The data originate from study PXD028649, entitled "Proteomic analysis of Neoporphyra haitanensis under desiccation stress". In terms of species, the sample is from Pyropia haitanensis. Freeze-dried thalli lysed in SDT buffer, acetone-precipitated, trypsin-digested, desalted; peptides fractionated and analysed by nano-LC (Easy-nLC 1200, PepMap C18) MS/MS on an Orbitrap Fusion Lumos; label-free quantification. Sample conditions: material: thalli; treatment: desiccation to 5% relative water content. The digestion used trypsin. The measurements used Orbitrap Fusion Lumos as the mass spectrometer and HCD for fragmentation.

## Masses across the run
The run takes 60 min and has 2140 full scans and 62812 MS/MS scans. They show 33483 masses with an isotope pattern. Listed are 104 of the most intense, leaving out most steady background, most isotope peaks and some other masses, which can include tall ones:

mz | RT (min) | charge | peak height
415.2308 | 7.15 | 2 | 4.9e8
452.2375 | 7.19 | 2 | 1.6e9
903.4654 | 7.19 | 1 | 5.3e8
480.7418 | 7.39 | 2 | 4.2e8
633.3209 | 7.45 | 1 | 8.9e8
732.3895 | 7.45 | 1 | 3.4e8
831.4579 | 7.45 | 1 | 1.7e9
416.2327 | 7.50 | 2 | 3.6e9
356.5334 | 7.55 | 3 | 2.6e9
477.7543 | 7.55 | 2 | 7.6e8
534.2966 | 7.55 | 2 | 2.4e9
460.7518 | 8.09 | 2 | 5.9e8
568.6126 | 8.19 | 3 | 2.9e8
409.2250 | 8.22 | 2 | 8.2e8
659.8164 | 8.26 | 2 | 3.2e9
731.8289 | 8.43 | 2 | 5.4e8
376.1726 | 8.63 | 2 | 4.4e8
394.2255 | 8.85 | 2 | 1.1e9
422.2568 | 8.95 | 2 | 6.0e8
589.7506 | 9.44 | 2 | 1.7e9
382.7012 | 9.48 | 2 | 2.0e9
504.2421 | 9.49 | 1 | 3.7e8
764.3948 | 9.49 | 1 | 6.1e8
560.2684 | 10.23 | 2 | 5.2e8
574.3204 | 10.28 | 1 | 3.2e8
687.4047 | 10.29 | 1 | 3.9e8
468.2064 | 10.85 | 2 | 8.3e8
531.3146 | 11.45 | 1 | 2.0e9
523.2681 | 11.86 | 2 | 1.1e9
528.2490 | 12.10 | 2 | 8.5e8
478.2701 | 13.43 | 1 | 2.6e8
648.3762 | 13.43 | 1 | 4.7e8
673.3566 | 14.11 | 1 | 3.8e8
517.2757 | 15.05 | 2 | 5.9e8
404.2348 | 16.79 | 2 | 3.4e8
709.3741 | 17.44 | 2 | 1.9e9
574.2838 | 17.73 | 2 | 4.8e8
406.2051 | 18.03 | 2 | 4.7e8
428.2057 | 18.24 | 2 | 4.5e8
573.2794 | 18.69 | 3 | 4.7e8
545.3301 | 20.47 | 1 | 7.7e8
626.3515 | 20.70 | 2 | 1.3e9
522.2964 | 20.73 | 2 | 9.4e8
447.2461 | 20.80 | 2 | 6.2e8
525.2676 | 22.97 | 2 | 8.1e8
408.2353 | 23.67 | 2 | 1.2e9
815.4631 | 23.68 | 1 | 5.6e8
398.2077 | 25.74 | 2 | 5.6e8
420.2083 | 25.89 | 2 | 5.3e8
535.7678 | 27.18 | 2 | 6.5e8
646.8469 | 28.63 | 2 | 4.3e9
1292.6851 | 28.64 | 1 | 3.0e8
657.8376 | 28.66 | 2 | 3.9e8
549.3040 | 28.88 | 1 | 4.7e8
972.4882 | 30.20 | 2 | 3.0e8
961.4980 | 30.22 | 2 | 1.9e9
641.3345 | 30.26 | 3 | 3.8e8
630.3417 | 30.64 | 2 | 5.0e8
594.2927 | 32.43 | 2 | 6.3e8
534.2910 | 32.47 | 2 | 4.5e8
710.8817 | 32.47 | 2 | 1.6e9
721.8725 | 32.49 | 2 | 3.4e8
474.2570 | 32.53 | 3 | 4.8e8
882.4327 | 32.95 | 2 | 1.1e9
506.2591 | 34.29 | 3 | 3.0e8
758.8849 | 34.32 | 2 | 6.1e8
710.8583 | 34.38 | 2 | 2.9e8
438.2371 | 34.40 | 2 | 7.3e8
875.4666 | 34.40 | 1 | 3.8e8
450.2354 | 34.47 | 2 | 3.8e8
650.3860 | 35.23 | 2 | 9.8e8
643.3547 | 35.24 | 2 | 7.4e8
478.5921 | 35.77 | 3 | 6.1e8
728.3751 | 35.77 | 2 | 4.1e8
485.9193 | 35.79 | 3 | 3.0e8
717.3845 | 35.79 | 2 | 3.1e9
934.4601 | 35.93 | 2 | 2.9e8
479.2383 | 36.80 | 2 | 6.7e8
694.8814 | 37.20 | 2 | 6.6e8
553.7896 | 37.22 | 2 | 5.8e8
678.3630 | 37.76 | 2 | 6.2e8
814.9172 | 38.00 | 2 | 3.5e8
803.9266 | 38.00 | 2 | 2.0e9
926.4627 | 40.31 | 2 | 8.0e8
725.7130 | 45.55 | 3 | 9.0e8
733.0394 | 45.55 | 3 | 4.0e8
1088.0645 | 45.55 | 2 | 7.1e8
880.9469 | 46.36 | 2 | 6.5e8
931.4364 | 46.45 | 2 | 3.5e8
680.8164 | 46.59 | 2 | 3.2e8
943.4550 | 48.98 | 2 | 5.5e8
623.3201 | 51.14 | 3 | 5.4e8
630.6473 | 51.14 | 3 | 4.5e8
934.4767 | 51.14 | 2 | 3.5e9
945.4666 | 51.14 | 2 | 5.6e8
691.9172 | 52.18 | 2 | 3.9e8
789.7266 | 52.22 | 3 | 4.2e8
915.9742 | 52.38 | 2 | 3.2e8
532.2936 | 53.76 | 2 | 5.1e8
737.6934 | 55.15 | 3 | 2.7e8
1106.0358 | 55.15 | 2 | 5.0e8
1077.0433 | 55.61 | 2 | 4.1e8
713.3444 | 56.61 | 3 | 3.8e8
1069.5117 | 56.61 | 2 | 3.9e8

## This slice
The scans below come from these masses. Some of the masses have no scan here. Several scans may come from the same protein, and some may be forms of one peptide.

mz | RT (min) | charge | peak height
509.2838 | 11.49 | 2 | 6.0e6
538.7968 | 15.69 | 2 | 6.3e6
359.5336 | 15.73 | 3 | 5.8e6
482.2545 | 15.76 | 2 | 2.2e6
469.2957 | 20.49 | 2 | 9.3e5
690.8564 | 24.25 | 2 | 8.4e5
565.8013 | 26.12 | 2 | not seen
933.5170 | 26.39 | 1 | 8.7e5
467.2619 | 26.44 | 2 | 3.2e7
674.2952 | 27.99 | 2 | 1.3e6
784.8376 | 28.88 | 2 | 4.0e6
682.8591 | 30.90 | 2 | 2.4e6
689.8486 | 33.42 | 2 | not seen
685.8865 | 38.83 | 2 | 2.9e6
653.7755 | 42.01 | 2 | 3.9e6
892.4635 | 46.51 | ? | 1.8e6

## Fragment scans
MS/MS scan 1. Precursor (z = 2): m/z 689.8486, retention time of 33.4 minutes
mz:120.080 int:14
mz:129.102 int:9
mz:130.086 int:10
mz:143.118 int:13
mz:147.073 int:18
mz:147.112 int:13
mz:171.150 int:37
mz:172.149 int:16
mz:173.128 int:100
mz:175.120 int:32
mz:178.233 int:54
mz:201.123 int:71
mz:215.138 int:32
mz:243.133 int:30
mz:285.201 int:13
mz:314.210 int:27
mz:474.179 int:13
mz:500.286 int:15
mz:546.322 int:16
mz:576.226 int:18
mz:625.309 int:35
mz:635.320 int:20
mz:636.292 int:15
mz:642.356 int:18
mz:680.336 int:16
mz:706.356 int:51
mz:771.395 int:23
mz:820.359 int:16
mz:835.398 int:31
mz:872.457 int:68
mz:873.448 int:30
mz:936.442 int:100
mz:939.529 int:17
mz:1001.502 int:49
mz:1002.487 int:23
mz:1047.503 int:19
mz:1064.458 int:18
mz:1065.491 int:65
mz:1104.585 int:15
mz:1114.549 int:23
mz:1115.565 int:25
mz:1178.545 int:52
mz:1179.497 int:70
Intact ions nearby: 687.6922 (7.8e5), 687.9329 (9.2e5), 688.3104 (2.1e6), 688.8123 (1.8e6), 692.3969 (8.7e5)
Peaks accounted for: [(175.12, "y1 +R"), (635.32, "y5"), (706.36, "y6 +A"), (835.40, "y7 +E"), (936.44, "y8 +T"), (1065.49, "y9 +E"), (201.12, "b2 +SI"), (314.21, "b3 +L"), (500.29, "y4-CH4SO"), (642.36, "y6-CH4SO"), (771.40, "y7-CH4SO"), (173.13, "a2")]
Proposed peptide: SILETEAAM(+15.99)EIR (firm, 99%)

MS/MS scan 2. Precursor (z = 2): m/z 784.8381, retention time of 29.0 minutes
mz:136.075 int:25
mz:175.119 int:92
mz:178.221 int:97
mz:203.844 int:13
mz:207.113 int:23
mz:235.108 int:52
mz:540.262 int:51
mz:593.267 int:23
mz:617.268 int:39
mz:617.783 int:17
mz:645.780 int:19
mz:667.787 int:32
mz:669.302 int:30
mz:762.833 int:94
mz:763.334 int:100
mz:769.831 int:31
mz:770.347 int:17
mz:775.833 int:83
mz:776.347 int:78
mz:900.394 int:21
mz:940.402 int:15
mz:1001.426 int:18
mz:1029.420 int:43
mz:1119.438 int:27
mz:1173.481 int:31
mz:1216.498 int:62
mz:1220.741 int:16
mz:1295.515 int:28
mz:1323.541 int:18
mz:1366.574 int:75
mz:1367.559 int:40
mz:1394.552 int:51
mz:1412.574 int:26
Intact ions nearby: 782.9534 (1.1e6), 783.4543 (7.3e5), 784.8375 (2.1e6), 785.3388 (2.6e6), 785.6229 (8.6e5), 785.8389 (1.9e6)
Peaks accounted for: [(175.12, "y1 +R"), (540.26, "y4 +YMA"), (669.30, "y5 +E"), (617.27, "y11^2+"), (667.79, "y12^2+ +T"), (235.11, "b2 +YA"), (1029.42, "b10"), (1323.54, "b12 +YM"), (1394.55, "b13 +A"), (1119.44, "y10-NH3"), (1216.50, "y11-NH3"), (207.11, "a2"), (1001.43, "a10"), (775.83, "prec-H2O^2+"), (136.08, "Imm-Y")]
Proposed peptide: YATPSSAAEEYMAR with a sodium ion in place of a proton (+21.982 Da); the site is not settled (tentative, 40%)

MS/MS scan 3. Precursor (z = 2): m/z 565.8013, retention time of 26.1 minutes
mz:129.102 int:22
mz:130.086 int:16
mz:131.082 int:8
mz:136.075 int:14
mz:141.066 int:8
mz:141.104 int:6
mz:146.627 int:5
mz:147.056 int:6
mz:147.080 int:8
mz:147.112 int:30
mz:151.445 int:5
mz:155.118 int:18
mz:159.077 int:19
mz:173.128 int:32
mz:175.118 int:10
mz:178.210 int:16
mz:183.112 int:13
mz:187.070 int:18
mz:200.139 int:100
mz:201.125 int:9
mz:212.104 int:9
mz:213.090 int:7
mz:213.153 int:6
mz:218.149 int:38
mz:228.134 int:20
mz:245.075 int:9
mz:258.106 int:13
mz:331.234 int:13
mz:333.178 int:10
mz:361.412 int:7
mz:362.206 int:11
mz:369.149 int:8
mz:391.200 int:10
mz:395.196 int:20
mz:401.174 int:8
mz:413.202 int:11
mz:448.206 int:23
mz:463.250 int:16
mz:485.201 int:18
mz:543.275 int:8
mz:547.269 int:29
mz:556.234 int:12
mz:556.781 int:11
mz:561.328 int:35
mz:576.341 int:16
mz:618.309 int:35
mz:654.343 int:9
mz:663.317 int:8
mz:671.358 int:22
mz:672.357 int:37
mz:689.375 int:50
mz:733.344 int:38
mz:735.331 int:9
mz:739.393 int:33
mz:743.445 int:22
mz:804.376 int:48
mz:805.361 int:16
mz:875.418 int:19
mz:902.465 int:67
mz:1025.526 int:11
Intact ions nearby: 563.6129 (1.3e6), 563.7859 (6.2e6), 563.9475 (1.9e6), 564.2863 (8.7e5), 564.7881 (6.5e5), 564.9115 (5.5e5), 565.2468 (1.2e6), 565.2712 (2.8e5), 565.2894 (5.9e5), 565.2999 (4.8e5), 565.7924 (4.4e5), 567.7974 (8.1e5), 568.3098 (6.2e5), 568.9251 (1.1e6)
Peaks accounted for: [(147.11, "y1 +K"), (362.21, "y4 +GAS"), (463.25, "y5 +T"), (576.34, "y6 +I"), (739.39, "y7 +Y"), (902.47, "y8 +Y"), (228.13, "b2 +NI"), (391.20, "b3 +Y"), (129.10, "y1-H2O"), (130.09, "y1-NH3"), (200.14, "a2"), (556.78, "prec-NH3^2+"), (136.08, "Imm-Y")]
Proposed peptide: NIYYITGASK with an M+1 precursor (firm, 99%)

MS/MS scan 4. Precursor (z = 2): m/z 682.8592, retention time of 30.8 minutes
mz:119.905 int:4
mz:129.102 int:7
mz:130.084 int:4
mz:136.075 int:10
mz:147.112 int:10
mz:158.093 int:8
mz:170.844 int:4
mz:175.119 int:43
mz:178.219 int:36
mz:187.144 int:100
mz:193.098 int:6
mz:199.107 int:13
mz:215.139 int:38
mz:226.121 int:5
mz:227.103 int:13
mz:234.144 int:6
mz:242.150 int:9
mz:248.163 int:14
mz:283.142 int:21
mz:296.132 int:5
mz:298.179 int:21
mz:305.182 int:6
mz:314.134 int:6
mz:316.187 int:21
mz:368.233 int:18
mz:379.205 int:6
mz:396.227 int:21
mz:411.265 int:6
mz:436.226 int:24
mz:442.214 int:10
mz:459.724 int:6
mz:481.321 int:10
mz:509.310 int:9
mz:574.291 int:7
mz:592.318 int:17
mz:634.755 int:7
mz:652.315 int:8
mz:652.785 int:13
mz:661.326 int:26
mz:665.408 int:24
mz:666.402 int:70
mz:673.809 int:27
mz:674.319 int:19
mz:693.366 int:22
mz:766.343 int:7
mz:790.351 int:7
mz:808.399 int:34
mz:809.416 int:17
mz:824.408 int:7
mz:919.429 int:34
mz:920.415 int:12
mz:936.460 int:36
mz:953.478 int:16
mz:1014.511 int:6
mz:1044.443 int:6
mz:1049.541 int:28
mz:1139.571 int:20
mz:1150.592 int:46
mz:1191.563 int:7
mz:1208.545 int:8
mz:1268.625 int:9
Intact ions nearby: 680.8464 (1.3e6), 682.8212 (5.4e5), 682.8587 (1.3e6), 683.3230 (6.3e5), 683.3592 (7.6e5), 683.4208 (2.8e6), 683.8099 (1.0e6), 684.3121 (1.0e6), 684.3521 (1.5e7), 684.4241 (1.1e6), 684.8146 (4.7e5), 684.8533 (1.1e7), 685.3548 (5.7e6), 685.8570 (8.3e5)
Peaks accounted for: [(147.11, "y1 +K"), (248.16, "y2 +T"), (379.21, "y3 +M"), (436.23, "y4 +G"), (592.32, "y6 +GV"), (693.37, "y7 +T"), (808.40, "y8 +D"), (936.46, "y9 +Q"), (1049.54, "y10 +L"), (1150.59, "y11 +T"), (215.14, "b2 +TL"), (316.19, "b3 +T"), (129.10, "y1-H2O"), (130.08, "y1-NH3"), (919.43, "y9-NH3"), (459.72, "y9-H2O^2+"), (298.18, "b3-H2O"), (411.27, "b4-H2O"), (187.14, "a2")]
Proposed peptide: TLTLQDTGVGMTK (firm, 99%)

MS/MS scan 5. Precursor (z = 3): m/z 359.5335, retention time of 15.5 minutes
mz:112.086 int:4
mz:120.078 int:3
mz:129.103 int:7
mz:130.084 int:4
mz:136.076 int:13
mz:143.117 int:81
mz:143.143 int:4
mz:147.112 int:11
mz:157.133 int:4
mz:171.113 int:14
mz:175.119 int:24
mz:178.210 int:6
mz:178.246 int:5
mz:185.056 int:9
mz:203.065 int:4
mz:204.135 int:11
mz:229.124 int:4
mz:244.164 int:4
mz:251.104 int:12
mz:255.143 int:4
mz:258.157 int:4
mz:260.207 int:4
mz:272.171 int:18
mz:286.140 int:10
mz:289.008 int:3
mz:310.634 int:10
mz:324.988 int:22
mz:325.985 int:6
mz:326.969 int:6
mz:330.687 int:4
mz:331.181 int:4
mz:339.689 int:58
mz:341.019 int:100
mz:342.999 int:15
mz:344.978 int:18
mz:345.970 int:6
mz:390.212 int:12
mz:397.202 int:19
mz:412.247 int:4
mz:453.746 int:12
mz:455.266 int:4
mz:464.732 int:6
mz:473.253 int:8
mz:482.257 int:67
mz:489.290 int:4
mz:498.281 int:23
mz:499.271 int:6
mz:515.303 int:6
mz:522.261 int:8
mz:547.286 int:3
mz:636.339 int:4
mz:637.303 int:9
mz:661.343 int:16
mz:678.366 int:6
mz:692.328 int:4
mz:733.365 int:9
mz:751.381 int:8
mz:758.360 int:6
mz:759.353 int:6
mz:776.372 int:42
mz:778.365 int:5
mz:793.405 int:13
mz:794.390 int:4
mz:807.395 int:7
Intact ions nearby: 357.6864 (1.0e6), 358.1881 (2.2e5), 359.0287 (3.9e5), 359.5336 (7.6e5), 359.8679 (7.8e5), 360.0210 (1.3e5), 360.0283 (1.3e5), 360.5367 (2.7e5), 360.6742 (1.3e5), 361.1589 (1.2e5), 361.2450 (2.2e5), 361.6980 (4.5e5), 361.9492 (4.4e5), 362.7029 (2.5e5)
Peaks accounted for: [(175.12, "y1 +R"), (272.17, "y2 +P"), (515.30, "y4 +SR"), (258.16, "y4^2+"), (678.37, "y5 +Y"), (339.69, "y5^2+"), (793.41, "y6 +D"), (397.20, "y6^2+"), (453.75, "y7^2+ +I"), (482.26, "y8^2+ +G"), (171.11, "b2 +IG"), (255.14, "y2-NH3"), (498.28, "y4-NH3"), (661.34, "y5-NH3"), (330.69, "y5-H2O^2+"), (776.37, "y6-NH3"), (473.25, "y8-H2O^2+"), (143.12, "a2"), (251.10, "int(YS)"), (286.14, "int(GID)"), (112.09, "Imm-R-NH3"), (136.08, "Imm-Y")]
Proposed peptide: IGIDYSRPR (firm, 99%)

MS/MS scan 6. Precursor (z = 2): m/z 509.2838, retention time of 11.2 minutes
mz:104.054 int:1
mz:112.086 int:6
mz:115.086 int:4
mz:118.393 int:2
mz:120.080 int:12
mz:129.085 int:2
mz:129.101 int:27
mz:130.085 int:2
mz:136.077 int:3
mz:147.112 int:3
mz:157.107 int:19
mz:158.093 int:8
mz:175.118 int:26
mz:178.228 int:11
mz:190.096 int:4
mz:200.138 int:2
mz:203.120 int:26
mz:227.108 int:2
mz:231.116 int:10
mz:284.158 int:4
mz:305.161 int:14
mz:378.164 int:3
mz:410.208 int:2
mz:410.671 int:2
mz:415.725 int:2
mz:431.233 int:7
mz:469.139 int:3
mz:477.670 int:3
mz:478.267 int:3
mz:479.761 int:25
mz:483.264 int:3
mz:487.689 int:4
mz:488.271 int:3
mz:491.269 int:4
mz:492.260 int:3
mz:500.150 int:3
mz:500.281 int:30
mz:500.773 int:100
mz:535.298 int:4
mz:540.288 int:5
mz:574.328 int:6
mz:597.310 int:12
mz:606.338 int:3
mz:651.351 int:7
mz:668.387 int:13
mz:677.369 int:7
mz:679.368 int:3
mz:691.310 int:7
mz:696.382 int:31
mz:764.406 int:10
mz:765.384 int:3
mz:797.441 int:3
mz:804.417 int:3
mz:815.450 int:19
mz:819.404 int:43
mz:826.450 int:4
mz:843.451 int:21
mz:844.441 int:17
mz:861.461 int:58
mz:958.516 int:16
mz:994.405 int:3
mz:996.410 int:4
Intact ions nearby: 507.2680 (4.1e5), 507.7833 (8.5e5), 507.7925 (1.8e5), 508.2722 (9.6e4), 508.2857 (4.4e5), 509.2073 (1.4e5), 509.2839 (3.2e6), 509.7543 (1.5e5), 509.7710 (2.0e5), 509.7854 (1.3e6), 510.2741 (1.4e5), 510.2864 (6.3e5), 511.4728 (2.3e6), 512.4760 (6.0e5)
Peaks accounted for: [(175.12, "y1 +R"), (535.30, "y5"), (606.34, "y6 +A"), (677.37, "y7 +A"), (764.41, "y8 +S"), (861.46, "y9 +P"), (431.23, "y9^2+"), (483.26, "b5"), (540.29, "b6 +G"), (597.31, "b7 +G"), (696.38, "b8 +V"), (843.45, "b9 +F"), (157.11, "y1-H2O"), (158.09, "y1-NH3"), (305.16, "y2-NH3"), (844.44, "y9-NH3"), (668.39, "a8"), (815.45, "a9"), (500.28, "prec-H2O^2+"), (500.77, "prec-NH3^2+"), (112.09, "Imm-R-NH3"), (120.08, "Imm-F")]
Proposed peptide: RPSAAGGVFR (firm, 99%)

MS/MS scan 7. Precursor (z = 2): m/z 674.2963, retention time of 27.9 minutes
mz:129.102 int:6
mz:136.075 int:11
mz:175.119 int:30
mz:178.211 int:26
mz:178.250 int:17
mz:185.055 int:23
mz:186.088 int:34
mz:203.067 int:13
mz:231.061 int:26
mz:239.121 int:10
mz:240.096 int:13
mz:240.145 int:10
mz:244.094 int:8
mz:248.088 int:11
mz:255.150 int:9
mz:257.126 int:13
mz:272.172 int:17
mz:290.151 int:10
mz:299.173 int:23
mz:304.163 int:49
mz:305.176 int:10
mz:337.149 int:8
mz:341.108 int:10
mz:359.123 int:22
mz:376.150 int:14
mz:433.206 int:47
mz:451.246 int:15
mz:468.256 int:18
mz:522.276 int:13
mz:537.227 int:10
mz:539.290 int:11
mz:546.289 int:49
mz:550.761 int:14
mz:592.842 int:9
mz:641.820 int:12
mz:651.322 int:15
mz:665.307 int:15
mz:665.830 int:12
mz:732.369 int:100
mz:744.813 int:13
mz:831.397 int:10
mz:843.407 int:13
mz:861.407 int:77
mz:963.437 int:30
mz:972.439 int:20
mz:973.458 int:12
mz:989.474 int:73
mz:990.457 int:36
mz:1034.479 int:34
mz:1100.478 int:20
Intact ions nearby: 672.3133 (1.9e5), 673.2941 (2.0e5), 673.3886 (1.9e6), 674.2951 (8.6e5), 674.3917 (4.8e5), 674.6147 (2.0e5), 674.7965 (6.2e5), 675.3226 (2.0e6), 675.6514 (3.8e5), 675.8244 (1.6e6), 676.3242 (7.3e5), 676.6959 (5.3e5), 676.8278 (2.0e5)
Peaks accounted for: [(175.12, "y1 +R"), (304.16, "y2 +E"), (433.21, "y3 +E"), (546.29, "y4 +L"), (732.37, "y5 +W"), (861.41, "y6 +E"), (989.47, "y7 +Q"), (231.06, "b2 +DD"), (359.12, "b3 +Q"), (843.41, "y6-H2O"), (972.44, "y7-NH3"), (550.76, "y8-NH3^2+"), (341.11, "b3-H2O"), (203.07, "a2"), (244.09, "int(DQ)"), (257.13, "int(QQ)")]
Proposed peptide: DDQQEWLEER (firm, 99%)

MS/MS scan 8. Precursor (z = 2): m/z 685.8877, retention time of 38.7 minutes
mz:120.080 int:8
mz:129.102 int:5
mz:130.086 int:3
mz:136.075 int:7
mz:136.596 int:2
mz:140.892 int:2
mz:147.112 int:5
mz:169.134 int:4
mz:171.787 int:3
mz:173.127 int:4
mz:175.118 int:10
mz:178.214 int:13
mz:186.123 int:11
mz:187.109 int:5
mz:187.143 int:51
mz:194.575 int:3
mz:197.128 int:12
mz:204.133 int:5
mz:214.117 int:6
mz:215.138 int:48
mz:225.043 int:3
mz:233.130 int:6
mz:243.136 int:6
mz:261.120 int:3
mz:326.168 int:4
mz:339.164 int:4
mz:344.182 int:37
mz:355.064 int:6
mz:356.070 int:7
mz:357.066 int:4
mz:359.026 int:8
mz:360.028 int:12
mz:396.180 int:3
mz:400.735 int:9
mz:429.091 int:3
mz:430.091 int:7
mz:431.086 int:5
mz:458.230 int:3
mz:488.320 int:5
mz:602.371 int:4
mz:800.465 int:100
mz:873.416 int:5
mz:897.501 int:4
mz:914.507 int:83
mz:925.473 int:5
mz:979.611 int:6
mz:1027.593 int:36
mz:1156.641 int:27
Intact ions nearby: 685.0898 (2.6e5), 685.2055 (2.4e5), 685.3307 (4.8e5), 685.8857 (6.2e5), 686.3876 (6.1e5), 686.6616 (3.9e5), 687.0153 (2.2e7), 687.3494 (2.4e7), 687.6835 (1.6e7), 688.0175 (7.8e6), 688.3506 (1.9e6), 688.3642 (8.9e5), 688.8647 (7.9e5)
Peaks accounted for: [(175.12, "y1 +R"), (488.32, "y4 +SII"), (602.37, "y5 +N"), (800.47, "y7 +PT"), (400.74, "y7^2+"), (914.51, "y8 +N"), (1027.59, "y9 +I"), (1156.64, "y10 +E"), (215.14, "b2 +TL"), (344.18, "b3 +E"), (197.13, "b2-H2O"), (326.17, "b3-H2O"), (187.14, "a2"), (243.14, "int(LE)")]
Proposed peptide: TLEINPTNSIIR (firm, 99%)

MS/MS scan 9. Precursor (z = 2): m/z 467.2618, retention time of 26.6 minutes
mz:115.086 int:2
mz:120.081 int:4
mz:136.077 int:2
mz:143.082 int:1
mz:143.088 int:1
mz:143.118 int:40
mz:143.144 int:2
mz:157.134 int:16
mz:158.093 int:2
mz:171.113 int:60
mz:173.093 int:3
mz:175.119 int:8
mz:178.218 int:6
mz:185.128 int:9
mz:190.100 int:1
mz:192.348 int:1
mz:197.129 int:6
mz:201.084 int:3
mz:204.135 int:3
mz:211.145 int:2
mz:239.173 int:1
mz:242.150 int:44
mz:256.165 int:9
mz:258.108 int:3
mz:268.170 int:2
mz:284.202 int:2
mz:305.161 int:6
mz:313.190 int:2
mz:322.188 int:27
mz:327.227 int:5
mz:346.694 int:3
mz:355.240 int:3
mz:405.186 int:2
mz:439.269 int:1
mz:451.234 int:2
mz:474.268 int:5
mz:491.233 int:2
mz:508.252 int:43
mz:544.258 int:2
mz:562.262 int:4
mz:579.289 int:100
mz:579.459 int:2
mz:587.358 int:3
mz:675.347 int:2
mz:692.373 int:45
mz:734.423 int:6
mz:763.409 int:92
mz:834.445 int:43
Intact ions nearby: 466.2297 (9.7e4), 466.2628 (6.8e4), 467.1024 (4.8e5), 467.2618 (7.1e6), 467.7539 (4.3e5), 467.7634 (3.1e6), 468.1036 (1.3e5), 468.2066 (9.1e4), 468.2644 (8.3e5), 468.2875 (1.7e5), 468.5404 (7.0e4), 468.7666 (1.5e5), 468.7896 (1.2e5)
Peaks accounted for: [(175.12, "y1 +R"), (322.19, "y2 +F"), (451.23, "y3 +E"), (508.25, "y4 +G"), (579.29, "y5 +A"), (692.37, "y6 +L"), (763.41, "y7 +A"), (834.45, "y8 +A"), (171.11, "b2 +VA"), (242.15, "b3 +A"), (158.09, "y1-NH3"), (305.16, "y2-NH3"), (562.26, "y5-NH3"), (675.35, "y6-NH3"), (143.12, "a2"), (115.09, "int(AA-CO)"), (143.08, "int(AA)"), (157.13, "int(AL-CO)"), (185.13, "int(AL)"), (256.17, "int(AAL)"), (258.11, "int(AGE)"), (313.19, "int(ALAG)"), (120.08, "Imm-F")]
Proposed peptide: VAALAGEFR (firm, 99%)

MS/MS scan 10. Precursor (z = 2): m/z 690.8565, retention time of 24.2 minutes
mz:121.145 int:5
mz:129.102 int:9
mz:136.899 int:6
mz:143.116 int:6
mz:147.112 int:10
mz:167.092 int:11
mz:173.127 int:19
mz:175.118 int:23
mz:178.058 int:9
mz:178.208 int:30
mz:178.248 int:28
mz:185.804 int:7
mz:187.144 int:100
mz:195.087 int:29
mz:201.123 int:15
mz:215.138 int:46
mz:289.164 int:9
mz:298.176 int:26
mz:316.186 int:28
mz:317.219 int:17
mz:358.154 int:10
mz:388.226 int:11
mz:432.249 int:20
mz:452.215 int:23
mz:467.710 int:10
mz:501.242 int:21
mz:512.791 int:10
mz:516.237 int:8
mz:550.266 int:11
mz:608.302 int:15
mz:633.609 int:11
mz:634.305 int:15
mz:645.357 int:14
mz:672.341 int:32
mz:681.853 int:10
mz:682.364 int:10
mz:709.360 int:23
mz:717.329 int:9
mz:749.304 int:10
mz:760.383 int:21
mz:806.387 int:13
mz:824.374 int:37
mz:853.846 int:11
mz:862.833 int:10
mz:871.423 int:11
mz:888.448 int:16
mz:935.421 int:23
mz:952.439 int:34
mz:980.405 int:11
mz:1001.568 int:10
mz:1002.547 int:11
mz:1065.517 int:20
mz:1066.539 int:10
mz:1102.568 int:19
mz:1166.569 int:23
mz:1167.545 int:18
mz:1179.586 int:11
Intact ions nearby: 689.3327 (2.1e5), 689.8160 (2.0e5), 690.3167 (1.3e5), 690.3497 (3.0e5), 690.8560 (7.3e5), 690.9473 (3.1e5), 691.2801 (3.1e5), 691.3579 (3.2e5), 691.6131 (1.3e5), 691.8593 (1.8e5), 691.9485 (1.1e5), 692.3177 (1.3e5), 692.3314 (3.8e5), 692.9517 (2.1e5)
Relative to scan 4, this peptide measures about 15.99 Da heavier. Shared peaks include scan 4's b2, b3 and y1. Moved by the same mass: that scan's y4 to 452.22, y6 to 608.30, y7 to 709.36, y9 to 952.44, y10 to 1065.52.
Peaks accounted for: [(147.11, "y1 +K"), (452.22, "y4 +GM(+15.99)T"), (608.30, "y6 +GV"), (709.36, "y7 +T"), (824.37, "y8 +D"), (952.44, "y9 +Q"), (1065.52, "y10 +L"), (1166.57, "y11 +T"), (215.14, "b2 +TL"), (316.19, "b3 +T"), (129.10, "y1-H2O"), (645.36, "y7-CH4SO"), (760.38, "y8-CH4SO"), (935.42, "y9-NH3"), (467.71, "y9-H2O^2+"), (1102.57, "y11-CH4SO"), (298.18, "b3-H2O"), (187.14, "a2"), (681.85, "prec-H2O^2+")]
Proposed peptide: TLTLQDTGVGM(+15.99)TK (firm, 99%)

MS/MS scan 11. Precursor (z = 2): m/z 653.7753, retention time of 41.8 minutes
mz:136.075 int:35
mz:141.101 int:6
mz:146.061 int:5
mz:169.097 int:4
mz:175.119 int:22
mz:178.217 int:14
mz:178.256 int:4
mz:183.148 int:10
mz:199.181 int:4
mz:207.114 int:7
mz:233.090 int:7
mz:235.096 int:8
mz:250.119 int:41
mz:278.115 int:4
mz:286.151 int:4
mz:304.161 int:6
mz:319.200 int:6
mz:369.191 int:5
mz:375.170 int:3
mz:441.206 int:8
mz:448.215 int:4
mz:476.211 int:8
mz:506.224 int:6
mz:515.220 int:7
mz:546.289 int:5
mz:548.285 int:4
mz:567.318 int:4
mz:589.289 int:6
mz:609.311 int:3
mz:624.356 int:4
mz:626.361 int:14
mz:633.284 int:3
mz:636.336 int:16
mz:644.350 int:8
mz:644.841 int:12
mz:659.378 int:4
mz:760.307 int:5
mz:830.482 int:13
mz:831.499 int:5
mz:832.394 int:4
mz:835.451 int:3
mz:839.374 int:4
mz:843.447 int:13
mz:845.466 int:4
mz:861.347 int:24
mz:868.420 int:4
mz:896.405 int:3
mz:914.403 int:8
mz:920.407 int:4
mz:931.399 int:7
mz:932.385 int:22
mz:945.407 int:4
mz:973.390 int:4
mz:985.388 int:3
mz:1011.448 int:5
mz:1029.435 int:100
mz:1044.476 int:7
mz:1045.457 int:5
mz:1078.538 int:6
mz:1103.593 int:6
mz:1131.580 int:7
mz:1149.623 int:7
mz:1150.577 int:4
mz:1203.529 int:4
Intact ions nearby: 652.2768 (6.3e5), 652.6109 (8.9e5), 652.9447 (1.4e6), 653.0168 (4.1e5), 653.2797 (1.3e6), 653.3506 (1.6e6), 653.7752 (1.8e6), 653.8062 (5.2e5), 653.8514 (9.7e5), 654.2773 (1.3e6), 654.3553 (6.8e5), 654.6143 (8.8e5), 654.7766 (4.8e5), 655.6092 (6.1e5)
Peaks accounted for: nothing assigned
Proposed peptide: no confident match

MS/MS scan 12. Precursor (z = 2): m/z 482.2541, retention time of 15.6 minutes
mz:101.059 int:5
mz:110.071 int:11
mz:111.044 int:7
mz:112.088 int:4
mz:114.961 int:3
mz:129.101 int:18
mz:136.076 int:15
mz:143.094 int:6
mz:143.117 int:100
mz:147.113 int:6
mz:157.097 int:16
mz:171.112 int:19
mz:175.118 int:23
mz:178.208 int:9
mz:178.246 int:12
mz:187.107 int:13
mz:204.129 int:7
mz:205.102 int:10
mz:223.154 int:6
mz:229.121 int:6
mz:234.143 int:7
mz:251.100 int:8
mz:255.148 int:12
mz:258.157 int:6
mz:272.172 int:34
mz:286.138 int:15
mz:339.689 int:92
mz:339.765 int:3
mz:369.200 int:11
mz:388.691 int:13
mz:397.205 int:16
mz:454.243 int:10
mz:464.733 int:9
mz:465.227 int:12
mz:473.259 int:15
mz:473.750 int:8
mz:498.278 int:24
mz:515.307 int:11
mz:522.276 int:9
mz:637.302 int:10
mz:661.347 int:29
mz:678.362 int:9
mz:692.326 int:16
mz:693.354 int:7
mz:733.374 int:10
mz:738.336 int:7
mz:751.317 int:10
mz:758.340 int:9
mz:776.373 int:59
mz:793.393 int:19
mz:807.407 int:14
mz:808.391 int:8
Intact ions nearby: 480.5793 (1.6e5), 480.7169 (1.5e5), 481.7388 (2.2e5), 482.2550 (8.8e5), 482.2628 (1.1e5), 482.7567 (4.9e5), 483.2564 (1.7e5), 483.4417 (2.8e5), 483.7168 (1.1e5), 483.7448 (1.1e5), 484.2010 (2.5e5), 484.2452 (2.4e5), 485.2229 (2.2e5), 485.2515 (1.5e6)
Relative to scan 5, the neutral mass is about 113.09 Da lighter. The two peak together, so the shorter may have broken off the longer in the ion source. The peaks in common include scan 5's y1, y2, y4, y4^2+, y5, y5^2+, y6 and y6^2+.
Peaks accounted for: [(175.12, "y1 +R"), (272.17, "y2 +P"), (515.31, "y4 +SR"), (258.16, "y4^2+"), (678.36, "y5 +Y"), (339.69, "y5^2+"), (793.39, "y6 +D"), (397.21, "y6^2+"), (171.11, "b2 +GI"), (286.14, "b3 +D"), (692.33, "b6 +YSR"), (255.15, "y2-NH3"), (498.28, "y4-NH3"), (661.35, "y5-NH3"), (776.37, "y6-NH3"), (388.69, "y6-NH3^2+"), (143.12, "a2"), (473.75, "prec-NH3^2+"), (251.10, "int(YS)"), (112.09, "Imm-R-NH3"), (136.08, "Imm-Y")]
Proposed peptide: GIDYSRPR (good, 95%)

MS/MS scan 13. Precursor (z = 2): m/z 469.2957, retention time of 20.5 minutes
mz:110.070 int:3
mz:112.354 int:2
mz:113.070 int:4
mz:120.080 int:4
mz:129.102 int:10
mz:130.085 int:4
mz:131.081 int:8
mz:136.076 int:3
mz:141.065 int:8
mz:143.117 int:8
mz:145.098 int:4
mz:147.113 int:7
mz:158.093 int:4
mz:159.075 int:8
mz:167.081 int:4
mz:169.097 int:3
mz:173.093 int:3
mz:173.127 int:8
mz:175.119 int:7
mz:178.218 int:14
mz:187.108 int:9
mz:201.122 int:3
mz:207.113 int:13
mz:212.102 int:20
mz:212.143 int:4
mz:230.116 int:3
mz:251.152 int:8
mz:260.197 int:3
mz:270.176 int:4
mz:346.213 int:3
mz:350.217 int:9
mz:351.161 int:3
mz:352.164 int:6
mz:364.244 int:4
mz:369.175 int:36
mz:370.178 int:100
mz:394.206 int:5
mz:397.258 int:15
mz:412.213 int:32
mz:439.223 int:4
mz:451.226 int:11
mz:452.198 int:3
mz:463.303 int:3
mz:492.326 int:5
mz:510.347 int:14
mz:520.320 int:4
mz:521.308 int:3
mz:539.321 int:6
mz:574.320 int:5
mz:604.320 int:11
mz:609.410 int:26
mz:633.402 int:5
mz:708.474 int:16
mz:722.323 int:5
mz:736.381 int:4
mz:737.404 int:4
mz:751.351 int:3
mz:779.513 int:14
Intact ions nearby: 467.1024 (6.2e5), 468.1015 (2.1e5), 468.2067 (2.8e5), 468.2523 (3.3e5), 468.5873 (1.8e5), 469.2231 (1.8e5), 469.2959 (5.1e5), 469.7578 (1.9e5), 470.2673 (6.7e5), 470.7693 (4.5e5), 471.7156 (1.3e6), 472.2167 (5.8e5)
Peaks accounted for: [(147.11, "y1 +K"), (260.20, "y2 +L"), (397.26, "y3 +H"), (510.35, "y4 +L"), (609.41, "y5 +V"), (708.47, "y6 +V"), (779.51, "y7 +A"), (159.08, "b2 +GT"), (230.12, "b3 +A"), (129.10, "y1-H2O"), (130.09, "y1-NH3"), (492.33, "y4-H2O"), (141.07, "b2-H2O"), (212.10, "b3-H2O"), (131.08, "a2"), (350.22, "int(VLH)"), (463.30, "int(VLHL)"), (110.07, "Imm-H")]
Proposed peptide: GTAVVLHLK (firm, 99%)

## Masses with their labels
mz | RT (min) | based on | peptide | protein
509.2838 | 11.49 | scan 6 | RPSAAGGVFR | Uncharacterized protein (A0ACC3BIZ8)
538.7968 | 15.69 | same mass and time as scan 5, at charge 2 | IGIDYSRPR | Uncharacterized protein (A0ACC3BIZ8)
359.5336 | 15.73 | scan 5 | IGIDYSRPR | Uncharacterized protein (A0ACC3BIZ8)
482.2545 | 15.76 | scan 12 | GIDYSRPR | Uncharacterized protein (A0ACC3BIZ8)
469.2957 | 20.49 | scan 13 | GTAVVLHLK | Heat shock protein 90-2 (W0IAD1)
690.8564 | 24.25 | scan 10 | TLTLQDTGVGM(+15.99)TK | Heat shock protein 90-2 (W0IAD1)
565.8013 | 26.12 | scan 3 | NIYYITGASK with an M+1 precursor | Heat shock protein 90-2 (W0IAD1)
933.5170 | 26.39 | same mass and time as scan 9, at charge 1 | VAALAGEFR | Uncharacterized protein (A0ACC3BIZ8)
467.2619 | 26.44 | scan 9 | VAALAGEFR | Uncharacterized protein (A0ACC3BIZ8)
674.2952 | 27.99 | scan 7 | DDQQEWLEER | Heat shock protein 90-2 (W0IAD1)
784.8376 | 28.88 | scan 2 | YATPSSAAEEYMAR with a sodium ion in place of a proton (+21.982 Da) (unlocalised) (only a guess) | Uncharacterized protein (A0ACC3BIZ8), if the peptide is right
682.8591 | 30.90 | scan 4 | TLTLQDTGVGMTK | Heat shock protein 90-2 (W0IAD1)
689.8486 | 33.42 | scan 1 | SILETEAAM(+15.99)EIR | Heat shock protein 90-2 (W0IAD1)
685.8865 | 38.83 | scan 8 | TLEINPTNSIIR | Heat shock protein 90-2 (W0IAD1)
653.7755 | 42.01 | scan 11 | unknown | -
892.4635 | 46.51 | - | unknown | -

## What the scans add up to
- Scans 1, 3, 4, 7, 8, 10 and 13: 6 peptides of Heat shock protein 90-2 (W0IAD1, Pyropia haitanensis). These scans cover residues 80-91, 100-112, 195-213, 516-525 and 659-670 of its 760 residues.
- Scans 5, 6, 9 and 12: 4 peptides of Uncharacterized protein (I4F81_000496, A0ACC3BIZ8, Pyropia yezoensis). These scans cover residues 56-64, 235-244 and 263-271 of its 320 residues. Scan 2 may belong here too.